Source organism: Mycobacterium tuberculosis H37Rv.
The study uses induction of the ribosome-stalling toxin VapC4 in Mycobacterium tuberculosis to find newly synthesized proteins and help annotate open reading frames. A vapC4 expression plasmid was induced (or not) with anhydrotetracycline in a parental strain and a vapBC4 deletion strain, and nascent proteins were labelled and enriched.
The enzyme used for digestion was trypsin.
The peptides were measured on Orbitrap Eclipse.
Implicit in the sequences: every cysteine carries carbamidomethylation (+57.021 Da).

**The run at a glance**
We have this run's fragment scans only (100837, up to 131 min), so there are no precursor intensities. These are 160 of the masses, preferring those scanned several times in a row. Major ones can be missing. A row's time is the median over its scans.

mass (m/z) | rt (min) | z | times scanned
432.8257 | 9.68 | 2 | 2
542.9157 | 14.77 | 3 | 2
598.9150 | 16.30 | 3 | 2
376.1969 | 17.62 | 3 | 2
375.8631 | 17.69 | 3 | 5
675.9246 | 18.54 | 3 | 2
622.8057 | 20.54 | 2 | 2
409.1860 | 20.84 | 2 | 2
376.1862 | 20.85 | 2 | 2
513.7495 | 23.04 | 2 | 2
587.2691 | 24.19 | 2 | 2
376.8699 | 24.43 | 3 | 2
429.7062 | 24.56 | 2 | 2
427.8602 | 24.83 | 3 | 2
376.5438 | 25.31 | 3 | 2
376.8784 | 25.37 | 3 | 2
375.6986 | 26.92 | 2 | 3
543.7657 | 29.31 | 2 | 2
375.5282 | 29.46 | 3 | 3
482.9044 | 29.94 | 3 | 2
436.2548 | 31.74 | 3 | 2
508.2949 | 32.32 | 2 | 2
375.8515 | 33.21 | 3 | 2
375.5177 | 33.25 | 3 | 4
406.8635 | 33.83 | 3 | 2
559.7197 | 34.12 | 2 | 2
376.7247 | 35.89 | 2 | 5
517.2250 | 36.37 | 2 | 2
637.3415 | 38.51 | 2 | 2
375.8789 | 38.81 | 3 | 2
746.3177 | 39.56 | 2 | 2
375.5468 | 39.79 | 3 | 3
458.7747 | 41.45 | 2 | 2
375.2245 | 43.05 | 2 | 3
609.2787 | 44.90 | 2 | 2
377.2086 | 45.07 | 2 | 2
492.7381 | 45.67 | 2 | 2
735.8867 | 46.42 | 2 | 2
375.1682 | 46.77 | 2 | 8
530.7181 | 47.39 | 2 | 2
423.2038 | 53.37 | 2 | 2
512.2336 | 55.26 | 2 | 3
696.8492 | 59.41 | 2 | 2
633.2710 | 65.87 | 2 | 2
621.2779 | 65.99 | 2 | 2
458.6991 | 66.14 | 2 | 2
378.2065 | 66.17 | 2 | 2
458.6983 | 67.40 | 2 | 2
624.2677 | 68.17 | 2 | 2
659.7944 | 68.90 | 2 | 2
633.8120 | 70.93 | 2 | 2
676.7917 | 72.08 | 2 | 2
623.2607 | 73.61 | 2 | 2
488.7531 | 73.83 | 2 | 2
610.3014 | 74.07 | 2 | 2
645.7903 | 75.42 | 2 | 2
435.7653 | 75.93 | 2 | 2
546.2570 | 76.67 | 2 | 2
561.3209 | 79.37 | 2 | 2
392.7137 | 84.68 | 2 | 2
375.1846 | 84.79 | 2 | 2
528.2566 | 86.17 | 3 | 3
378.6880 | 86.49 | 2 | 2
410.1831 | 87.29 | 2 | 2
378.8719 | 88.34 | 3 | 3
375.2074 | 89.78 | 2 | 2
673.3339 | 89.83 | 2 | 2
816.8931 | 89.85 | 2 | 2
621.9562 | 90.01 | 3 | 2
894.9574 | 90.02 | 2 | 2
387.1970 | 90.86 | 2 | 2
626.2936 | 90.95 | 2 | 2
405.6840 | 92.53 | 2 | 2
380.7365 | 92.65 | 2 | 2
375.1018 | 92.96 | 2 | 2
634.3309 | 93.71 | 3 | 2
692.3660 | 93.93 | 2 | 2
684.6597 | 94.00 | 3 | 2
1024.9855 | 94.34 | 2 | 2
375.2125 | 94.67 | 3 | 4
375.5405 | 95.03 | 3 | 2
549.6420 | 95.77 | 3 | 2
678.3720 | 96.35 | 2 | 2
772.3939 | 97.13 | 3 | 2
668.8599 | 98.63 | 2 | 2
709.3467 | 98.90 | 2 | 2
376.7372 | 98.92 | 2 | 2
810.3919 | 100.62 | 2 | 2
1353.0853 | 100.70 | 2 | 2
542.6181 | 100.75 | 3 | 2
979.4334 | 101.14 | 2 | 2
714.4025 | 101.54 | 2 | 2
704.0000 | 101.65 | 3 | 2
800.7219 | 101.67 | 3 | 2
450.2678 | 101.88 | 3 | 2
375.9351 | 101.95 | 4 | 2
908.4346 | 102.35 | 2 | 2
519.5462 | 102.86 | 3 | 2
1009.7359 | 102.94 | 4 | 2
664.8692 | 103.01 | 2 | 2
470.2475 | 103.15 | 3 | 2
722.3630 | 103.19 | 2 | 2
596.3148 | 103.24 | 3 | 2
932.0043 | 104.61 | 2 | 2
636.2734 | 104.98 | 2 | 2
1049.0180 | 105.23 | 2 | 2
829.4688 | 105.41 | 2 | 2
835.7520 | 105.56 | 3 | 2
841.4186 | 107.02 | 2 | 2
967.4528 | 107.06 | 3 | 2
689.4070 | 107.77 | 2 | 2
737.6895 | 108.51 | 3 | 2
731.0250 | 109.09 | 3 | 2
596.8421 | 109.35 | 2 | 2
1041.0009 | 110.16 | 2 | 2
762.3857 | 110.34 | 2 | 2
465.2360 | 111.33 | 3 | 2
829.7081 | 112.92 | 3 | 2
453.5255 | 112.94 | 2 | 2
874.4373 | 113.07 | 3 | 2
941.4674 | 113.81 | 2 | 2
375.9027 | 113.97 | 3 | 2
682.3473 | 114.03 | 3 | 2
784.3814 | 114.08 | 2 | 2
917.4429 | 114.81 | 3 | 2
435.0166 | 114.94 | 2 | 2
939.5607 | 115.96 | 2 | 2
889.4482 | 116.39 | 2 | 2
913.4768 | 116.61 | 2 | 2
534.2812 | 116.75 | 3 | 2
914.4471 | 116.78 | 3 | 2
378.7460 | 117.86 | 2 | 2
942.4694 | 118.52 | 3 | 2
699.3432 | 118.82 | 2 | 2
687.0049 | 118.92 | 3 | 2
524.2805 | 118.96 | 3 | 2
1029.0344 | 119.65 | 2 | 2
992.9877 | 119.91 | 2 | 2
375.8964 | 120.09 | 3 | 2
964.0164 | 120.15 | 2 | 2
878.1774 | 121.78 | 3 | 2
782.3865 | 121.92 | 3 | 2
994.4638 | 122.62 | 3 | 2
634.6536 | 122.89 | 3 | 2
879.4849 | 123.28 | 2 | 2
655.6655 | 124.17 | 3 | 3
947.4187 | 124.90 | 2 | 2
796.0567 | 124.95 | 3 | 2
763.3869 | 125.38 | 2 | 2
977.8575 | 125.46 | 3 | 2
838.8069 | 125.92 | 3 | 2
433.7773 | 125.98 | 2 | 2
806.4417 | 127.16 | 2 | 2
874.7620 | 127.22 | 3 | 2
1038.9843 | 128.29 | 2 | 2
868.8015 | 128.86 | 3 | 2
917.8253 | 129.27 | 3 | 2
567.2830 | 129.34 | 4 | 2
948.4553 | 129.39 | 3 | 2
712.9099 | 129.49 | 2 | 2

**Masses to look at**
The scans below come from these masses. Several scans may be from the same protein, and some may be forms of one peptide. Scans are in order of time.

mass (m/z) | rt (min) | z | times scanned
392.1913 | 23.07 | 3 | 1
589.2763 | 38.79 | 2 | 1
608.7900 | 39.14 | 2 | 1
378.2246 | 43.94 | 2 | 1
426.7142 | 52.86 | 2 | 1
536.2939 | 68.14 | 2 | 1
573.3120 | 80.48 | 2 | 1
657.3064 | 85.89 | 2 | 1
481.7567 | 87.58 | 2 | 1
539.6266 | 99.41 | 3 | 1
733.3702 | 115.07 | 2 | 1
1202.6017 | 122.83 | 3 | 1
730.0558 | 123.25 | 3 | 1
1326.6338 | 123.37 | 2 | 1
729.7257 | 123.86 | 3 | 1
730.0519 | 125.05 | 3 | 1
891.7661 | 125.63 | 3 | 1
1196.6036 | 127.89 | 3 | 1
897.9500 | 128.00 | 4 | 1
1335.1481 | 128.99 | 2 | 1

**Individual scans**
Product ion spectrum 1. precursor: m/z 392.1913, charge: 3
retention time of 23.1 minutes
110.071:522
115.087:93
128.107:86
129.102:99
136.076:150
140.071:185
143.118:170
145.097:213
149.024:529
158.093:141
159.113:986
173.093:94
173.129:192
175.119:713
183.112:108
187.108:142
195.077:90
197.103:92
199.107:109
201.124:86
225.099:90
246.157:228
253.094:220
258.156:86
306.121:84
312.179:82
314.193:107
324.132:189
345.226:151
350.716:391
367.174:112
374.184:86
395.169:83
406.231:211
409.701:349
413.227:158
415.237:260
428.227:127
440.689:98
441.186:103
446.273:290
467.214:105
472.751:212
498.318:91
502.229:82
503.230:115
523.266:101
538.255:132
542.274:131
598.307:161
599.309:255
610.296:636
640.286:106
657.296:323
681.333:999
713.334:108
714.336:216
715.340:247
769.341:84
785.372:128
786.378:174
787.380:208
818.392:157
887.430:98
Peptide: VAADHASNYAR
Estimated probability: 99%
Protein: Uncharacterized protein Rv2239c (Rv2239c, P9WLG9)
Marked peaks: H immonium 110.07 | Y immonium 136.08 | a2 143.12 | y1-17 158.09 | y1 175.12 | y2 246.16 | int. ADH 324.13 | int. AADH 395.17 | y7^2+ 409.70 | y8^2+ 467.21 | y4 523.27 | y10^2+ 538.26 | y5 610.30 | y6 681.33 | y7 818.39

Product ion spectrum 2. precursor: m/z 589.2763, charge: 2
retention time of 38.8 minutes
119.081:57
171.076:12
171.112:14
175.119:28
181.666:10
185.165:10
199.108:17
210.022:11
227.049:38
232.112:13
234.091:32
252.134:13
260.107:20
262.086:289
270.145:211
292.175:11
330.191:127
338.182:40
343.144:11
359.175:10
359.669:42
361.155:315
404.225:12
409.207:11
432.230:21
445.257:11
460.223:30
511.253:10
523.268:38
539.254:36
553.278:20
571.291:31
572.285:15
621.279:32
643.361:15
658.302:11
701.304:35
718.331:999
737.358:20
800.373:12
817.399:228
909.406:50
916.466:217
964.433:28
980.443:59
Peptide: TCVVPGCGATR
Estimated probability: 99%
Protein: HNH nuclease domain-containing protein (Rv1765c, O06798)
Marked peaks: y1 175.12 | int. CV-28 232.11 | a2 234.09 | int. CV 260.11 | b2 262.09 | b3-18 343.14 | int. CVV 359.18 | y7^2+ 359.67 | b3 361.16 | y4 404.23 | y8^2+ 409.21 | a4 432.23 | b4 460.22 | y6 621.28 | y7-17 701.30 | y7 718.33 | y8-17 800.37 | y8 817.40 | y9 916.47
Probably co-isolated: TPAGDAVNDYR [z=2] - b2 199.11 | b3 270.15 | y2 338.18 | y6 737.36 | y8 909.41 | y9 980.44

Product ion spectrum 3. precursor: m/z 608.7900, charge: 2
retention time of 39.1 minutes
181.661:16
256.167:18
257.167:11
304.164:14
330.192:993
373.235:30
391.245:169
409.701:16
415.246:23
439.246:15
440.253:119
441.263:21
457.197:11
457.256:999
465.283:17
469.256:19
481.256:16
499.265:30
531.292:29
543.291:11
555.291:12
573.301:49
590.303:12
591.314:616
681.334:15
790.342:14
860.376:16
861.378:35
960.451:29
Peptide: [+42.0106]-VAADHASNYAR
Estimated probability: 60%
Alternatives: something unlisted 40%
Protein: Uncharacterized protein Rv2239c (Rv2239c, P9WLG9), if the peptide is right
Marked peaks: a3 256.17 | y7^2+ 409.70 | y6 681.33 | b8-18 790.34

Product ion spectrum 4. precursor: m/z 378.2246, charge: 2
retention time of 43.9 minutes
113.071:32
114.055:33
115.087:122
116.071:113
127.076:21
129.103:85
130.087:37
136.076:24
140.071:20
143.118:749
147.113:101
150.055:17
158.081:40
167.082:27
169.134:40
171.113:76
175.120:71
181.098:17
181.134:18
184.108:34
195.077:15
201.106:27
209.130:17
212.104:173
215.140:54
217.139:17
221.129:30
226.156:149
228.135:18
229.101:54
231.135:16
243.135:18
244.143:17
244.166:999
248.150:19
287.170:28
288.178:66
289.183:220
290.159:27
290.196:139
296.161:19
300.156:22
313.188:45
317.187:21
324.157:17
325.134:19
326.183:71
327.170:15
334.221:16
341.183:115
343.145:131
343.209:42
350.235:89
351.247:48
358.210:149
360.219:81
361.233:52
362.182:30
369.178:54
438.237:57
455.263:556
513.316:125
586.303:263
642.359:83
Peptide: IEGLPAR
Estimated probability: 90%
Protein: Cyclase (Rv3076, I6X666)
Marked peaks: y1 175.12 | a2 215.14 | b2 243.14 | b3 300.16 | y3-17 326.18 | y3 343.21 | y5 513.32 | y6 642.36

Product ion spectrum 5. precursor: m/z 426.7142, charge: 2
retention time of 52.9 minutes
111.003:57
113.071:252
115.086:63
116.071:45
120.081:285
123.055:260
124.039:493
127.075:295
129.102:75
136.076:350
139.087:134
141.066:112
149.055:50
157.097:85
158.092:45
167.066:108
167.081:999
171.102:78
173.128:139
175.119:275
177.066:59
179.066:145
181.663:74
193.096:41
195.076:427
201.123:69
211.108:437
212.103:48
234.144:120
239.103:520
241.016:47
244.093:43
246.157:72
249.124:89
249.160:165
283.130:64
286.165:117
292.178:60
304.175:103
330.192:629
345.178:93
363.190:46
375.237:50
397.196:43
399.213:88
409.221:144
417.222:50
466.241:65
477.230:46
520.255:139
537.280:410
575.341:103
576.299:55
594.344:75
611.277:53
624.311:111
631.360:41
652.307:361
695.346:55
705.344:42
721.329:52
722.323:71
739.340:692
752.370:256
Peptide: LSDQYAR
Estimated probability: 99%
Protein: Uncharacterized protein Rv0088 (Rv0088, P9WM73) (or a close relative)
Marked peaks: Y immonium 136.08 | y1-17 158.09 | a2 173.13 | y1 175.12 | b2 201.12 | y2 246.16 | y3 409.22 | y4-17 520.26 | y4 537.28 | y5 652.31 | y6-18 721.33 | y6 739.34

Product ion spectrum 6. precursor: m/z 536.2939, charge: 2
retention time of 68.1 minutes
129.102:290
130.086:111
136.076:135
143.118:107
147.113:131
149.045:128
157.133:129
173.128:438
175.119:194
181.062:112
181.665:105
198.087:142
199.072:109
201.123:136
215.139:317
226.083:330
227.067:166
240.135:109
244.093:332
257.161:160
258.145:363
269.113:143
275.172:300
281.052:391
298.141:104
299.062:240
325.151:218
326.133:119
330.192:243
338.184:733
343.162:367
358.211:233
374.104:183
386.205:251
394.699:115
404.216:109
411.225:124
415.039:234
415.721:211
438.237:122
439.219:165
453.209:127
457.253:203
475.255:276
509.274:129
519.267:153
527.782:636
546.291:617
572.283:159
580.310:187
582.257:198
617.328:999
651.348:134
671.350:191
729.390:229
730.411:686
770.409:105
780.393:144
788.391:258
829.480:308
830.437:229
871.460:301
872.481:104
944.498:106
Peptide: TVTVVDAGPGR
Estimated probability: 99%
Protein: Uncharacterized protein Rv0088 (Rv0088, P9WM73) (or a close relative)
Marked peaks: a2 173.13 | y1 175.12 | b2 201.12 | y5 457.25 | p-17^2+ 527.78 | y6 572.28 | y7 671.35 | y8 770.41 | y9 871.46
Probably co-isolated: QDVLAAAEQK [z=2] - y1 147.11 | b2 244.09 | y2 275.17 | b3 343.16 | y3 404.22 | y4 475.26 | y5 546.29 | y6 617.33 | y7 730.41 | y8 829.48

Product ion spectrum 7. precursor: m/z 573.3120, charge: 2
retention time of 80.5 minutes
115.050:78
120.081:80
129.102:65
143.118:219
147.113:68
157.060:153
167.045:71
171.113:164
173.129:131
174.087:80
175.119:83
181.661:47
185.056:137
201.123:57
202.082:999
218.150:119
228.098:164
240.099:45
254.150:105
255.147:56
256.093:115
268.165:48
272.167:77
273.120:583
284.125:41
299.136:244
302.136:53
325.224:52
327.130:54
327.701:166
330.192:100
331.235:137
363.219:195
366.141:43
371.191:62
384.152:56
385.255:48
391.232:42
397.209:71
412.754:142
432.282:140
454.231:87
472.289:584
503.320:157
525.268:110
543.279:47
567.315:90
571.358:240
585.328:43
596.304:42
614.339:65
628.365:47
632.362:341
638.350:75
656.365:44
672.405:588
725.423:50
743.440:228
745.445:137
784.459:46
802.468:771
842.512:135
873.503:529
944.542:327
Peptide: SNAAGIEATLAK
Estimated probability: 99%
Protein: Uncharacterized protein Rv0088 (Rv0088, P9WM73) (or a close relative)
Marked peaks: y1-18 129.10 | int. GI-28 143.12 | y1 147.11 | int. GI 171.11 | a2 174.09 | b2-17 185.06 | y2-17 201.12 | b2 202.08 | y2 218.15 | b3-17 256.09 | b3 273.12 | int. EAT-18 284.13 | int. EAT 302.14 | b4-17 327.13 | y3 331.24 | int. AGIE 371.19 | b5-17 384.15 | y4 432.28 | y5 503.32 | y6 632.36 | y7 745.45 | y8-18 784.46 | y8 802.47 | y9 873.50 | y10 944.54

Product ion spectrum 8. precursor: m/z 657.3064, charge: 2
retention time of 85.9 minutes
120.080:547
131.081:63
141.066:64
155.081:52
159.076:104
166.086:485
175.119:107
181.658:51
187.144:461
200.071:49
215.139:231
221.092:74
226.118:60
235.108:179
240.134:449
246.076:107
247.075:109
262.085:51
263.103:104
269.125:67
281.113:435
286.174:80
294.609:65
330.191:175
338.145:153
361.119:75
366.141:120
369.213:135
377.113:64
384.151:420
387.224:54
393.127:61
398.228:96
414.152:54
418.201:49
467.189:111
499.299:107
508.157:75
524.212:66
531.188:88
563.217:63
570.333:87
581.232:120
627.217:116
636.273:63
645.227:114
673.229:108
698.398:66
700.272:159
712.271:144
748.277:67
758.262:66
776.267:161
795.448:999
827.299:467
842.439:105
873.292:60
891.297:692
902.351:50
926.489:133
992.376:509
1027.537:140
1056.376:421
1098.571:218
Peptide: no peptide assigned
Part of the spectrum fits: TIATMPQAPAGVR [z=2] - y1 175.12 | b2 215.14 | b3 286.17 | b4 387.22 | y5 499.30 | y6 570.33 | y7 698.40 | y8 795.45 | y9 926.49 | y10 1027.54 | y11 1098.57

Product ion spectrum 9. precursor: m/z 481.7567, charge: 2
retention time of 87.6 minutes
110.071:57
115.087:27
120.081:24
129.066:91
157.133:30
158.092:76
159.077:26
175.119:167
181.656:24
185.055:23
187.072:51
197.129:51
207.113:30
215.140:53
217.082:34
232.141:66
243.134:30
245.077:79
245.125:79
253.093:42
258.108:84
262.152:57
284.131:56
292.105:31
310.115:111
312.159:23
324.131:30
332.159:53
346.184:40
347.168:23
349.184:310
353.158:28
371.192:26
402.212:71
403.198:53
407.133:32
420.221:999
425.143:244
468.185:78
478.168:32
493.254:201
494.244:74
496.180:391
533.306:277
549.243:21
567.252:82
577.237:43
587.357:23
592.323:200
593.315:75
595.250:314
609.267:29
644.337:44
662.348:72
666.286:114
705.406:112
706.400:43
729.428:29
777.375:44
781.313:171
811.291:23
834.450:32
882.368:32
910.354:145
Peptide: GAELVFNGR
Estimated probability: 99%
Protein: (3R)-hydroxyacyl-ACP dehydratase subunit HadB (hadB, I6WYY7)
Marked peaks: F immonium 120.08 | b2 129.07 | y1-17 158.09 | y1 175.12 | y2 232.14 | b3 258.11 | y3 346.18 | b4 371.19 | y4 493.25 | y5 592.32 | y6 705.41 | y7 834.45
Probably co-isolated: DGHDAVADEIASSR [z=3] - y2 262.15 | b3 310.12 | y3 349.18 | y4 420.22 | b4 425.14 | b5 496.18 | y5 533.31 | b6 595.25 | y6 662.35 | b7 666.29 | y7 777.38 | b8 781.31 | b9 910.35

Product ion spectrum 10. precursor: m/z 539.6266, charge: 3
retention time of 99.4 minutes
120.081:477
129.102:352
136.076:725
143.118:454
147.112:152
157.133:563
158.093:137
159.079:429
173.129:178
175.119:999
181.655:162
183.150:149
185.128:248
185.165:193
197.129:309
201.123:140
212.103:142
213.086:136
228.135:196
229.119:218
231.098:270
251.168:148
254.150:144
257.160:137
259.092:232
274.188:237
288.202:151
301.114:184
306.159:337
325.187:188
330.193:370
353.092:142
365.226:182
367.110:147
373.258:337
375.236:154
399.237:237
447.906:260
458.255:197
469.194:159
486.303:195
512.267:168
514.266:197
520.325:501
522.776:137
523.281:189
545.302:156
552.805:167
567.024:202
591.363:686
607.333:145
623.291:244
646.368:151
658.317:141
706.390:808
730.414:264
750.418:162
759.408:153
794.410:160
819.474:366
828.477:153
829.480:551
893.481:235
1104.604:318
Peptide: VGDQLPEKTYPLTR
Estimated probability: 90%
Protein: (3R)-hydroxyacyl-ACP dehydratase subunit HadB (hadB, I6WYY7)
Marked peaks: a2 129.10 | Y immonium 136.08 | y1-17 158.09 | y1 175.12 | y5^2+ 325.19 | y4 486.30 | y9^2+ 552.81 | y6 750.42 | y13^2+ 759.41 | y9 1104.60
Probably co-isolated: EELDAFVVR [z=2] - b2 259.09 | y2 274.19 | y3 373.26 | y4 520.33 | y5 591.36 | y6 706.39 | y7 819.47

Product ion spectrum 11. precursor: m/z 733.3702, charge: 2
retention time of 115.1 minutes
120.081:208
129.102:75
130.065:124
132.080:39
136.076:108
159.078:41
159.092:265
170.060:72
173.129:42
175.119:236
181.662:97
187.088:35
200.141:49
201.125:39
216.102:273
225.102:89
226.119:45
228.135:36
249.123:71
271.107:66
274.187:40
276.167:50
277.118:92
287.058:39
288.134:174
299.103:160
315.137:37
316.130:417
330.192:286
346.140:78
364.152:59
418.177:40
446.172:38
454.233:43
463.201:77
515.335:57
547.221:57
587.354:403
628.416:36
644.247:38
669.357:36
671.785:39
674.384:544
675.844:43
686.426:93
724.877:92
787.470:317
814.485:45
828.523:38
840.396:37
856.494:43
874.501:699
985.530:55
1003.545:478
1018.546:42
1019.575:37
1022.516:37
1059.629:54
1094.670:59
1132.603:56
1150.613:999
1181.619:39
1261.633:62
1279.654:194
Peptide: WEFESLSPTLTR
Estimated probability: 99%
Protein: Uncharacterized protein Rv0088 (Rv0088, P9WM73) (or a close relative)
Marked peaks: F immonium 120.08 | W immonium 159.09 | int. SL-28 173.13 | y1 175.12 | int. SL 201.13 | int. EF-28 249.12 | y2 276.17 | int. EF 277.12 | a2 288.13 | b2 316.13 | int. FES-18 346.14 | int. FES 364.15 | b3 463.20 | y5 587.35 | y6 674.38 | y7 787.47 | y8-18 856.49 | y8 874.50 | y9-18 985.53 | y9 1003.55 | y10-18 1132.60 | y10 1150.61 | y11 1279.65

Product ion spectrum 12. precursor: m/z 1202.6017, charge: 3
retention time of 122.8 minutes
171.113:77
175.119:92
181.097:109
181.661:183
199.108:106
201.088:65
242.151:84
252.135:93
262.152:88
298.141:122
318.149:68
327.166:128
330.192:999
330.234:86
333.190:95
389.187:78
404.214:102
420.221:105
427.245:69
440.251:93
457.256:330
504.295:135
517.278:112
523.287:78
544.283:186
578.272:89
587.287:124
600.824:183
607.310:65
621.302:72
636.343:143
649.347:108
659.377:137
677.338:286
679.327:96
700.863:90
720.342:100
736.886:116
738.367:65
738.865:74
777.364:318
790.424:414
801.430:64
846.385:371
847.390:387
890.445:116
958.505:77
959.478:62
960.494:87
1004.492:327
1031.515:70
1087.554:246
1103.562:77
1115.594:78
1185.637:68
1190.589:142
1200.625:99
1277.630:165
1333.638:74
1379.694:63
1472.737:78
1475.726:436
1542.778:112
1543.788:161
Peptide: TGQPGHVLPAEIAEAAPTAGLM[+15.9949]PTSSVNLGNWSASR at M+2
Estimated probability: 98%
Protein: Uncharacterized protein Rv2239c (Rv2239c, P9WLG9)
Marked peaks: int. GL 171.11 | y1 175.12 | int. PT-18 181.10 | int. PT 199.11 | int. AE 201.09 | int. AGL 242.15 | y2 262.15 | int. PAE 298.14 | int. GLM[+15.9949] 318.15 | int. PTAG 327.17 | y3 333.19 | y7^2+ 389.19 | y4 420.22 | int. PTAGL 440.25 | int. PGHVL 504.30 | b11^2+ 544.28 | b6 578.27 | y11-17^2+ 587.29 | b12^2+ 600.82 | b13^2+ 636.34 | a7 649.35 | b7 677.34 | b14^2+ 700.86 | y6 720.34 | y14^2+ 738.37 | y14^2+ isotope 738.87 | y7 777.36 | b8 790.42 | y8 890.45 | b10 958.51 | y9 1004.49 | y20^2+ 1031.52 | b11 1087.55 | y10 1103.56 | y11 1190.59 | b12 1200.63 | y12 1277.63 | y14 1475.73 | b16 1542.78 | b16 isotope 1543.79

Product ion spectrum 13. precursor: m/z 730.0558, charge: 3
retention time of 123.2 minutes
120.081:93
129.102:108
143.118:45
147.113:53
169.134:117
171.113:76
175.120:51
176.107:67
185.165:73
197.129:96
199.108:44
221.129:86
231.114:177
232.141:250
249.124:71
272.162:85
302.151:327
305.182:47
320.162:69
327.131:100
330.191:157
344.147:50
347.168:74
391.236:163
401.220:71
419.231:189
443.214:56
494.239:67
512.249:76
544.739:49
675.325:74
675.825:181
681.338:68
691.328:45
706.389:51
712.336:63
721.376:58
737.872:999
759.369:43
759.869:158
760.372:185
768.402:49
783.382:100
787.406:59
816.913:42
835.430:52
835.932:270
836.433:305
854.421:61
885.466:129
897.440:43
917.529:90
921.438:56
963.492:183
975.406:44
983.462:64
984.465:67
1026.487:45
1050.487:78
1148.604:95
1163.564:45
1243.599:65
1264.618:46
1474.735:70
Peptide: FTAVVPVPNDGKGAELVFN[+0.9840]GR
Estimated probability: 90%
Protein: (3R)-hydroxyacyl-ACP dehydratase subunit HadB (hadB, I6WYY7)
Marked peaks: F immonium 120.08 | int. AV-28 143.12 | int. VP-28 169.13 | int. AV 171.11 | y1 175.12 | int. VP 197.13 | a2 221.13 | b2-18 231.11 | y2 232.14 | b2 249.12 | int. TAV 272.16 | b3-18 302.15 | b3 320.16 | int. PND 327.13 | y3 347.17 | a4 391.24 | b4-18 401.22 | b4 419.23 | y4 494.24 | int. PNDGK 512.25 | y6 706.39 | y14^2+ 737.87 | y15^2+ 787.41 | y7 835.43 | y16^2+ 835.93 | y16^2+ isotope 836.43 | y17^2+ 885.47 | y9 963.49 | y11 1148.60 | y14 1474.74

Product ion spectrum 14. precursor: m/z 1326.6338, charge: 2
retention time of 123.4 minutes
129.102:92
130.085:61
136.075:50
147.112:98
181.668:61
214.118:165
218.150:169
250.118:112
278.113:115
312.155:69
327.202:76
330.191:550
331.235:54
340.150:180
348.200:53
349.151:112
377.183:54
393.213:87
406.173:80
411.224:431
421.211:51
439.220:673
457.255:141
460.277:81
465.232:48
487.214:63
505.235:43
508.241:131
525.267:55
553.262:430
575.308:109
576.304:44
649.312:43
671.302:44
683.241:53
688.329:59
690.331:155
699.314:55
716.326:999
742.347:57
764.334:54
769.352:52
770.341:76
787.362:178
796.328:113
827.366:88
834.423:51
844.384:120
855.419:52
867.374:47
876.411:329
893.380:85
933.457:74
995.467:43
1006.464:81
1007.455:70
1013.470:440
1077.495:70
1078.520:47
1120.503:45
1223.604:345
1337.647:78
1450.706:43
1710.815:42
Peptide: [-17.0265]-QDLVNYAGVSGDLNPIHWDDEIAK
Estimated probability: 99%
Protein: (3R)-hydroxyacyl-ACP dehydratase subunit HadB (hadB, I6WYY7)
Marked peaks: y1-18 129.10 | y1-17 130.09 | Y immonium 136.08 | y1 147.11 | int. VN 214.12 | y2 218.15 | int. NY-28 250.12 | int. NY 278.11 | a3 312.16 | int. LVN 327.20 | y3 331.24 | b3 340.15 | int. NYA 349.15 | int. VNY 377.18 | int. NYAG 406.17 | a4 411.22 | b4-18 421.21 | b4 439.22 | y4 460.28 | a5 525.27 | b5 553.26 | y5 575.31 | int. PIHWD 649.31 | a6 688.33 | y6 690.33 | b6 716.33 | int. PIHWDD 764.33 | b7-18 769.35 | b7-17 770.34 | b7 787.36 | b8 844.38 | y15^2+ 855.42 | y7 876.41 | y17^2+ 933.46 | y8-18 995.47 | y8 1013.47 | y10 1223.60 | y11 1337.65

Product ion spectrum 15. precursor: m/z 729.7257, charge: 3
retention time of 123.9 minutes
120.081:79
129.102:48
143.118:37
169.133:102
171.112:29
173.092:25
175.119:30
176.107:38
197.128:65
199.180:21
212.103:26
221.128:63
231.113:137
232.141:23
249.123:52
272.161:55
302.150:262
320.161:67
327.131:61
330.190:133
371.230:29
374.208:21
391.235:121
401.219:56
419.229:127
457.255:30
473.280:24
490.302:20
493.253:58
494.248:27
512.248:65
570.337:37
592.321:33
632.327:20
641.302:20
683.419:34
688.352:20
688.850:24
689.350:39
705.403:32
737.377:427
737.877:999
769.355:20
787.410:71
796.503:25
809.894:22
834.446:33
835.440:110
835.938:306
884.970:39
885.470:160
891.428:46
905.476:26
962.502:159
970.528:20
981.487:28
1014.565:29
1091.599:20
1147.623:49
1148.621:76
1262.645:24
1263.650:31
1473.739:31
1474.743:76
Compared with scan 13, this peptide measures about 0.99 Da lighter. Recurring here: scan 13's b2, b3, b4, y1 and y2. Shifted by that mass: scan 13's y4 to 493.25, y6 to 705.40, y7 to 834.45, y9 to 962.50, y11 to 1147.62.
Peptide: FTAVVPVPNDGKGAELVFNGR
Estimated probability: 99%
Protein: (3R)-hydroxyacyl-ACP dehydratase subunit HadB (hadB, I6WYY7)
Marked peaks: F immonium 120.08 | y1 175.12 | a2 221.13 | b2-18 231.11 | y2 232.14 | b2 249.12 | int. TAV 272.16 | b3-18 302.15 | b3 320.16 | int. PND 327.13 | int. TAVV 371.23 | a4 391.24 | b4-18 401.22 | b4 419.23 | y4 493.25 | int. PNDGK 512.25 | y5 592.32 | y13^2+ 688.85 | y13^2+ isotope 689.35 | y6 705.40 | y14^2+ 737.38 | y7 834.45 | y16^2+ 835.44 | y17^2+ 884.97 | y8 905.48 | y9 962.50 | y11 1147.62 | y12 1262.65 | y12 isotope 1263.65 | y14 1473.74

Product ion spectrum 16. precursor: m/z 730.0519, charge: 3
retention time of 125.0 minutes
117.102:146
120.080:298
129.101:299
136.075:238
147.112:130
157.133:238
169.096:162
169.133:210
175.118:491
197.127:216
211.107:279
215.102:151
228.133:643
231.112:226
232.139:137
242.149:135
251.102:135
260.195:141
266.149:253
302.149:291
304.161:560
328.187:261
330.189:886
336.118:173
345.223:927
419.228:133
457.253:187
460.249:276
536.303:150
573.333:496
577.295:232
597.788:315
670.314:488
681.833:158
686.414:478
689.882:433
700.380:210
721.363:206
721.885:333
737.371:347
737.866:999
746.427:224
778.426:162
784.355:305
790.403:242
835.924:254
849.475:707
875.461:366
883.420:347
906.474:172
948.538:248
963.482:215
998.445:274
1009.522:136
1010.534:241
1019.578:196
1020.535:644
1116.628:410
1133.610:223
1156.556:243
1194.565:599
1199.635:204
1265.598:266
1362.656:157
The same precursor as scan 13, but 2 min later. Shared peaks include scan 13's b4, y1, y2, y9, y14^2+ and y16^2+.
Peptide: FTAVVPVPNDGKGAELVFN[+0.9840]GR
Estimated probability: 80%
Alternatives: something unlisted 20%
Protein: (3R)-hydroxyacyl-ACP dehydratase subunit HadB (hadB, I6WYY7), if the peptide is right
Marked peaks: F immonium 120.08 | y1 175.12 | b2-18 231.11 | y2 232.14 | b3-18 302.15 | b4 419.23 | y14^2+ 737.87 | y16^2+ 835.92 | y8 906.47 | y9 963.48

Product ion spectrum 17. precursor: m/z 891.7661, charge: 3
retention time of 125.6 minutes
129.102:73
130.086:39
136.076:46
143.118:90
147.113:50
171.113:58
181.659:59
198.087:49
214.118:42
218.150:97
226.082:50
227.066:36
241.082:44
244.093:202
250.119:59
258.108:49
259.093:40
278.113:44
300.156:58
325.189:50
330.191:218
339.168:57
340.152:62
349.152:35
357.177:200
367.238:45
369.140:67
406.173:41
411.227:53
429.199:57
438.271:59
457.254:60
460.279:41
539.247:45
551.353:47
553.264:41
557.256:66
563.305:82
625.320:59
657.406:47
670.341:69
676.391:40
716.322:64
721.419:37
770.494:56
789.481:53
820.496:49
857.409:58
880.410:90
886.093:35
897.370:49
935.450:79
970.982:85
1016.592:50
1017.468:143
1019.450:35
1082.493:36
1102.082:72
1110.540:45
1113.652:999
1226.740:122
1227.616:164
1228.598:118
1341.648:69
Compared with scan 14, the neutral mass is about 21.02 Da heavier. The peaks in common include scan 14's y1, y2 and y4.
Peptide: QDLVNYAGVSGDLNPIHW[+3.9949]DDEIAK
Estimated probability: 85%
Alternatives: something unlisted 15%
Protein: (3R)-hydroxyacyl-ACP dehydratase subunit HadB (hadB, I6WYY7)
Marked peaks: y1-18 129.10 | y1-17 130.09 | Y immonium 136.08 | y1 147.11 | y2 218.15 | b2-18 226.08 | b2-17 227.07 | b2 244.09 | int. LNP 325.19 | b3-18 339.17 | b3-17 340.15 | int. NYA 349.15 | b3 357.18 | int. NYAG 406.17 | int. DEIA 429.20 | int. LNPI 438.27 | y4 460.28 | b5-17 553.26 | y9-17^2+ 557.26 | b6-17 716.32 | y15^2+ 857.41 | y7 880.41 | p-17^3+ 886.09 | y17^2+ 935.45 | y18^2+ 970.98 | y8 1017.47 | y10 1227.62 | y11 1341.65

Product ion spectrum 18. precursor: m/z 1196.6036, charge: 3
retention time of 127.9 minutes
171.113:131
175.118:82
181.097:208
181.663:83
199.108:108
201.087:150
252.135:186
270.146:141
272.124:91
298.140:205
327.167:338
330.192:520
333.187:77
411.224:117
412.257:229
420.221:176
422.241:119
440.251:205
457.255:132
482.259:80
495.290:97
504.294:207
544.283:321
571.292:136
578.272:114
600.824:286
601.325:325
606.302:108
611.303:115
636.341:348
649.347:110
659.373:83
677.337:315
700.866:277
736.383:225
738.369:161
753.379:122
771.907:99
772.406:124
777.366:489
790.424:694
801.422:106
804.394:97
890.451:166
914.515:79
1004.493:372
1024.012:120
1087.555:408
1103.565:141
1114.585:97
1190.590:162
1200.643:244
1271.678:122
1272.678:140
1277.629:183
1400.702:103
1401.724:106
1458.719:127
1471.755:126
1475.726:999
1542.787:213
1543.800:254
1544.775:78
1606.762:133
Peptide: TGQPGHVLPAEIAEAAPTAGLMPTSSVNLGNWSASR
Estimated probability: 99%
Protein: Uncharacterized protein Rv2239c (Rv2239c, P9WLG9)
Marked peaks: int. GL 171.11 | y1 175.12 | int. PT-18 181.10 | int. PT 199.11 | int. AE 201.09 | int. APT-18 252.14 | int. APT 270.15 | int. AEA 272.12 | int. PAE 298.14 | int. PTAG 327.17 | y3 333.19 | int. LPAE 411.22 | y4 420.22 | int. PTAGL 440.25 | int. PAEIA 482.26 | int. PGHVL 504.29 | b11^2+ 544.28 | int. PTAGLM 571.29 | b6 578.27 | b12^2+ 600.82 | b12^2+ isotope 601.33 | y5 606.30 | int. PAEIAE 611.30 | b13^2+ 636.34 | a7 649.35 | b7 677.34 | b14^2+ 700.87 | b15^2+ 736.38 | y14^2+ 738.37 | b16^2+ 771.91 | b8-18 772.41 | y7 777.37 | b8 790.42 | y8 890.45 | y9 1004.49 | b11 1087.56 | y10 1103.57 | y11 1190.59 | b12 1200.64 | b13 1271.68 | b13 isotope 1272.68 | y12 1277.63 | y14-17 1458.72 | b15 1471.76 | y14 1475.73 | b16 1542.79 | b16 isotope 1543.80 | y15 1606.76

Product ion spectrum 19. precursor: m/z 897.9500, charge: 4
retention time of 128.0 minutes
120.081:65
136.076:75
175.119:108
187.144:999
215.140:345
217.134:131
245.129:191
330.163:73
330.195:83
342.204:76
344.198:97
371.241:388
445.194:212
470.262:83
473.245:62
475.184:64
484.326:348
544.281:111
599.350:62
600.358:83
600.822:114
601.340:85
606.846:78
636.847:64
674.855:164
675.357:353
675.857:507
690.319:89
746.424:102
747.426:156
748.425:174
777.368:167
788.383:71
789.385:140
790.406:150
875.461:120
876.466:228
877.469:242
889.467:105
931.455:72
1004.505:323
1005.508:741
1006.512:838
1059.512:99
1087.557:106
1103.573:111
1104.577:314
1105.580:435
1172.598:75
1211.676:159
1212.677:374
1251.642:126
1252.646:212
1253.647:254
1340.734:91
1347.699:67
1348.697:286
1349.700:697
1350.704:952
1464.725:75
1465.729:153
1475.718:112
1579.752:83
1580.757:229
Peptide: no peptide assigned

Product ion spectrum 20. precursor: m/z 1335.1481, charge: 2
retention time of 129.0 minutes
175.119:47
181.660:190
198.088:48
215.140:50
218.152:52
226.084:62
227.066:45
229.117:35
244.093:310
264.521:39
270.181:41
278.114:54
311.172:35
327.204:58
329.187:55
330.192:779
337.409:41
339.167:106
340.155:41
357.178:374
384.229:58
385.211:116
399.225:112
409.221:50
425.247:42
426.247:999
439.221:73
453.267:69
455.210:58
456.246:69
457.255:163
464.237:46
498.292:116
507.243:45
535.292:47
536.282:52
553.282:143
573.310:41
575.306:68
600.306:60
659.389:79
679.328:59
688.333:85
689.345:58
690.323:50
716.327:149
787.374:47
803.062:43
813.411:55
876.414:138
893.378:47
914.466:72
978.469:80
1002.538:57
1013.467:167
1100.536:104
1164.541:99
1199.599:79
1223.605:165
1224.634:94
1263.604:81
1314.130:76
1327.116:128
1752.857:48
Against scan 17, the neutral mass is about 3.99 Da lighter. Shared peaks include that scan's b2, b3 and y2. Shifted by that mass: scan 17's y7 to 876.41, y8 to 1013.47, y10 to 1223.61.
Peptide: QDLVNYAGVSGDLNPIHWDDEIAK
Estimated probability: 90%
Protein: (3R)-hydroxyacyl-ACP dehydratase subunit HadB (hadB, I6WYY7)
Marked peaks: y2 218.15 | b2-18 226.08 | b2-17 227.07 | b2 244.09 | int. LVN 327.20 | a3 329.19 | b3-18 339.17 | b3-17 340.16 | b3 357.18 | b4-17 439.22 | b4 456.25 | y5 575.31 | y6 690.32 | b6-17 716.33 | y7 876.41 | y8 1013.47 | y10 1223.61

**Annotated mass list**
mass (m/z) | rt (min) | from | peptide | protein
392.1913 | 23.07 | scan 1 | VAADHASNYAR | Rv2239c
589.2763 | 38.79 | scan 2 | TCVVPGCGATR | HNH nuclease domain-containing protein (O06798)
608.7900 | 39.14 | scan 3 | [+42.0106]-VAADHASNYAR (uncertain) | Rv2239c, if the peptide is right
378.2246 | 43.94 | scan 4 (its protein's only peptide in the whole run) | IEGLPAR | Cyclase (I6X666) (rests on one peptide)
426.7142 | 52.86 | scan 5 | LSDQYAR | Rv0088 (or a close relative)
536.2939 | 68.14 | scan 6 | TVTVVDAGPGR | Rv0088 (or a close relative)
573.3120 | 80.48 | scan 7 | SNAAGIEATLAK | Rv0088 (or a close relative)
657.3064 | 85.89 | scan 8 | unknown | -
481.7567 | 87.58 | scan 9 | GAELVFNGR | hadB
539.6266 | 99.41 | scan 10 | VGDQLPEKTYPLTR | hadB
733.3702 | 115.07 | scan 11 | WEFESLSPTLTR | Rv0088 (or a close relative)
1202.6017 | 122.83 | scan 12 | TGQPGHVLPAEIAEAAPTAGLM[+15.9949]PTSSVNLGNWSASR at M+2 | Rv2239c
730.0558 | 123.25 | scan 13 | FTAVVPVPNDGKGAELVFN[+0.9840]GR | hadB
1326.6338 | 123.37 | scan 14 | [-17.0265]-QDLVNYAGVSGDLNPIHWDDEIAK | hadB
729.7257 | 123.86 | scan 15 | FTAVVPVPNDGKGAELVFNGR | hadB
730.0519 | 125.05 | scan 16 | FTAVVPVPNDGKGAELVFN[+0.9840]GR (uncertain) | hadB, if the peptide is right
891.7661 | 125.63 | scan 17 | QDLVNYAGVSGDLNPIHW[+3.9949]DDEIAK | hadB
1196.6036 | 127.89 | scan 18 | TGQPGHVLPAEIAEAAPTAGLMPTSSVNLGNWSASR | Rv2239c
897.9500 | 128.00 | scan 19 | unknown | -
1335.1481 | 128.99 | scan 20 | QDLVNYAGVSGDLNPIHWDDEIAK | hadB

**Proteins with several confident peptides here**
- Scans 1, 12 and 18: 2 peptides of Uncharacterized protein Rv2239c (Rv2239c, P9WLG9). These scans cover residues 20-30 and 112-147 of its 158 residues. Scan 3 may belong here too.
- Scans 5, 6, 7 and 11: 4 peptides of Uncharacterized protein Rv0088 (Rv0088, P9WM73). These scans cover residues 67-77, 164-175 and 203-221 of its 224 residues. Each could also come from a close relative.
- Scans 9, 10, 13, 14, 15, 17 and 20: 4 peptides of (3R)-hydroxyacyl-ACP dehydratase subunit HadB (hadB, I6WYY7). These scans cover residues 11-48 and 87-107 of its 142 residues. Scan 16 may belong here too.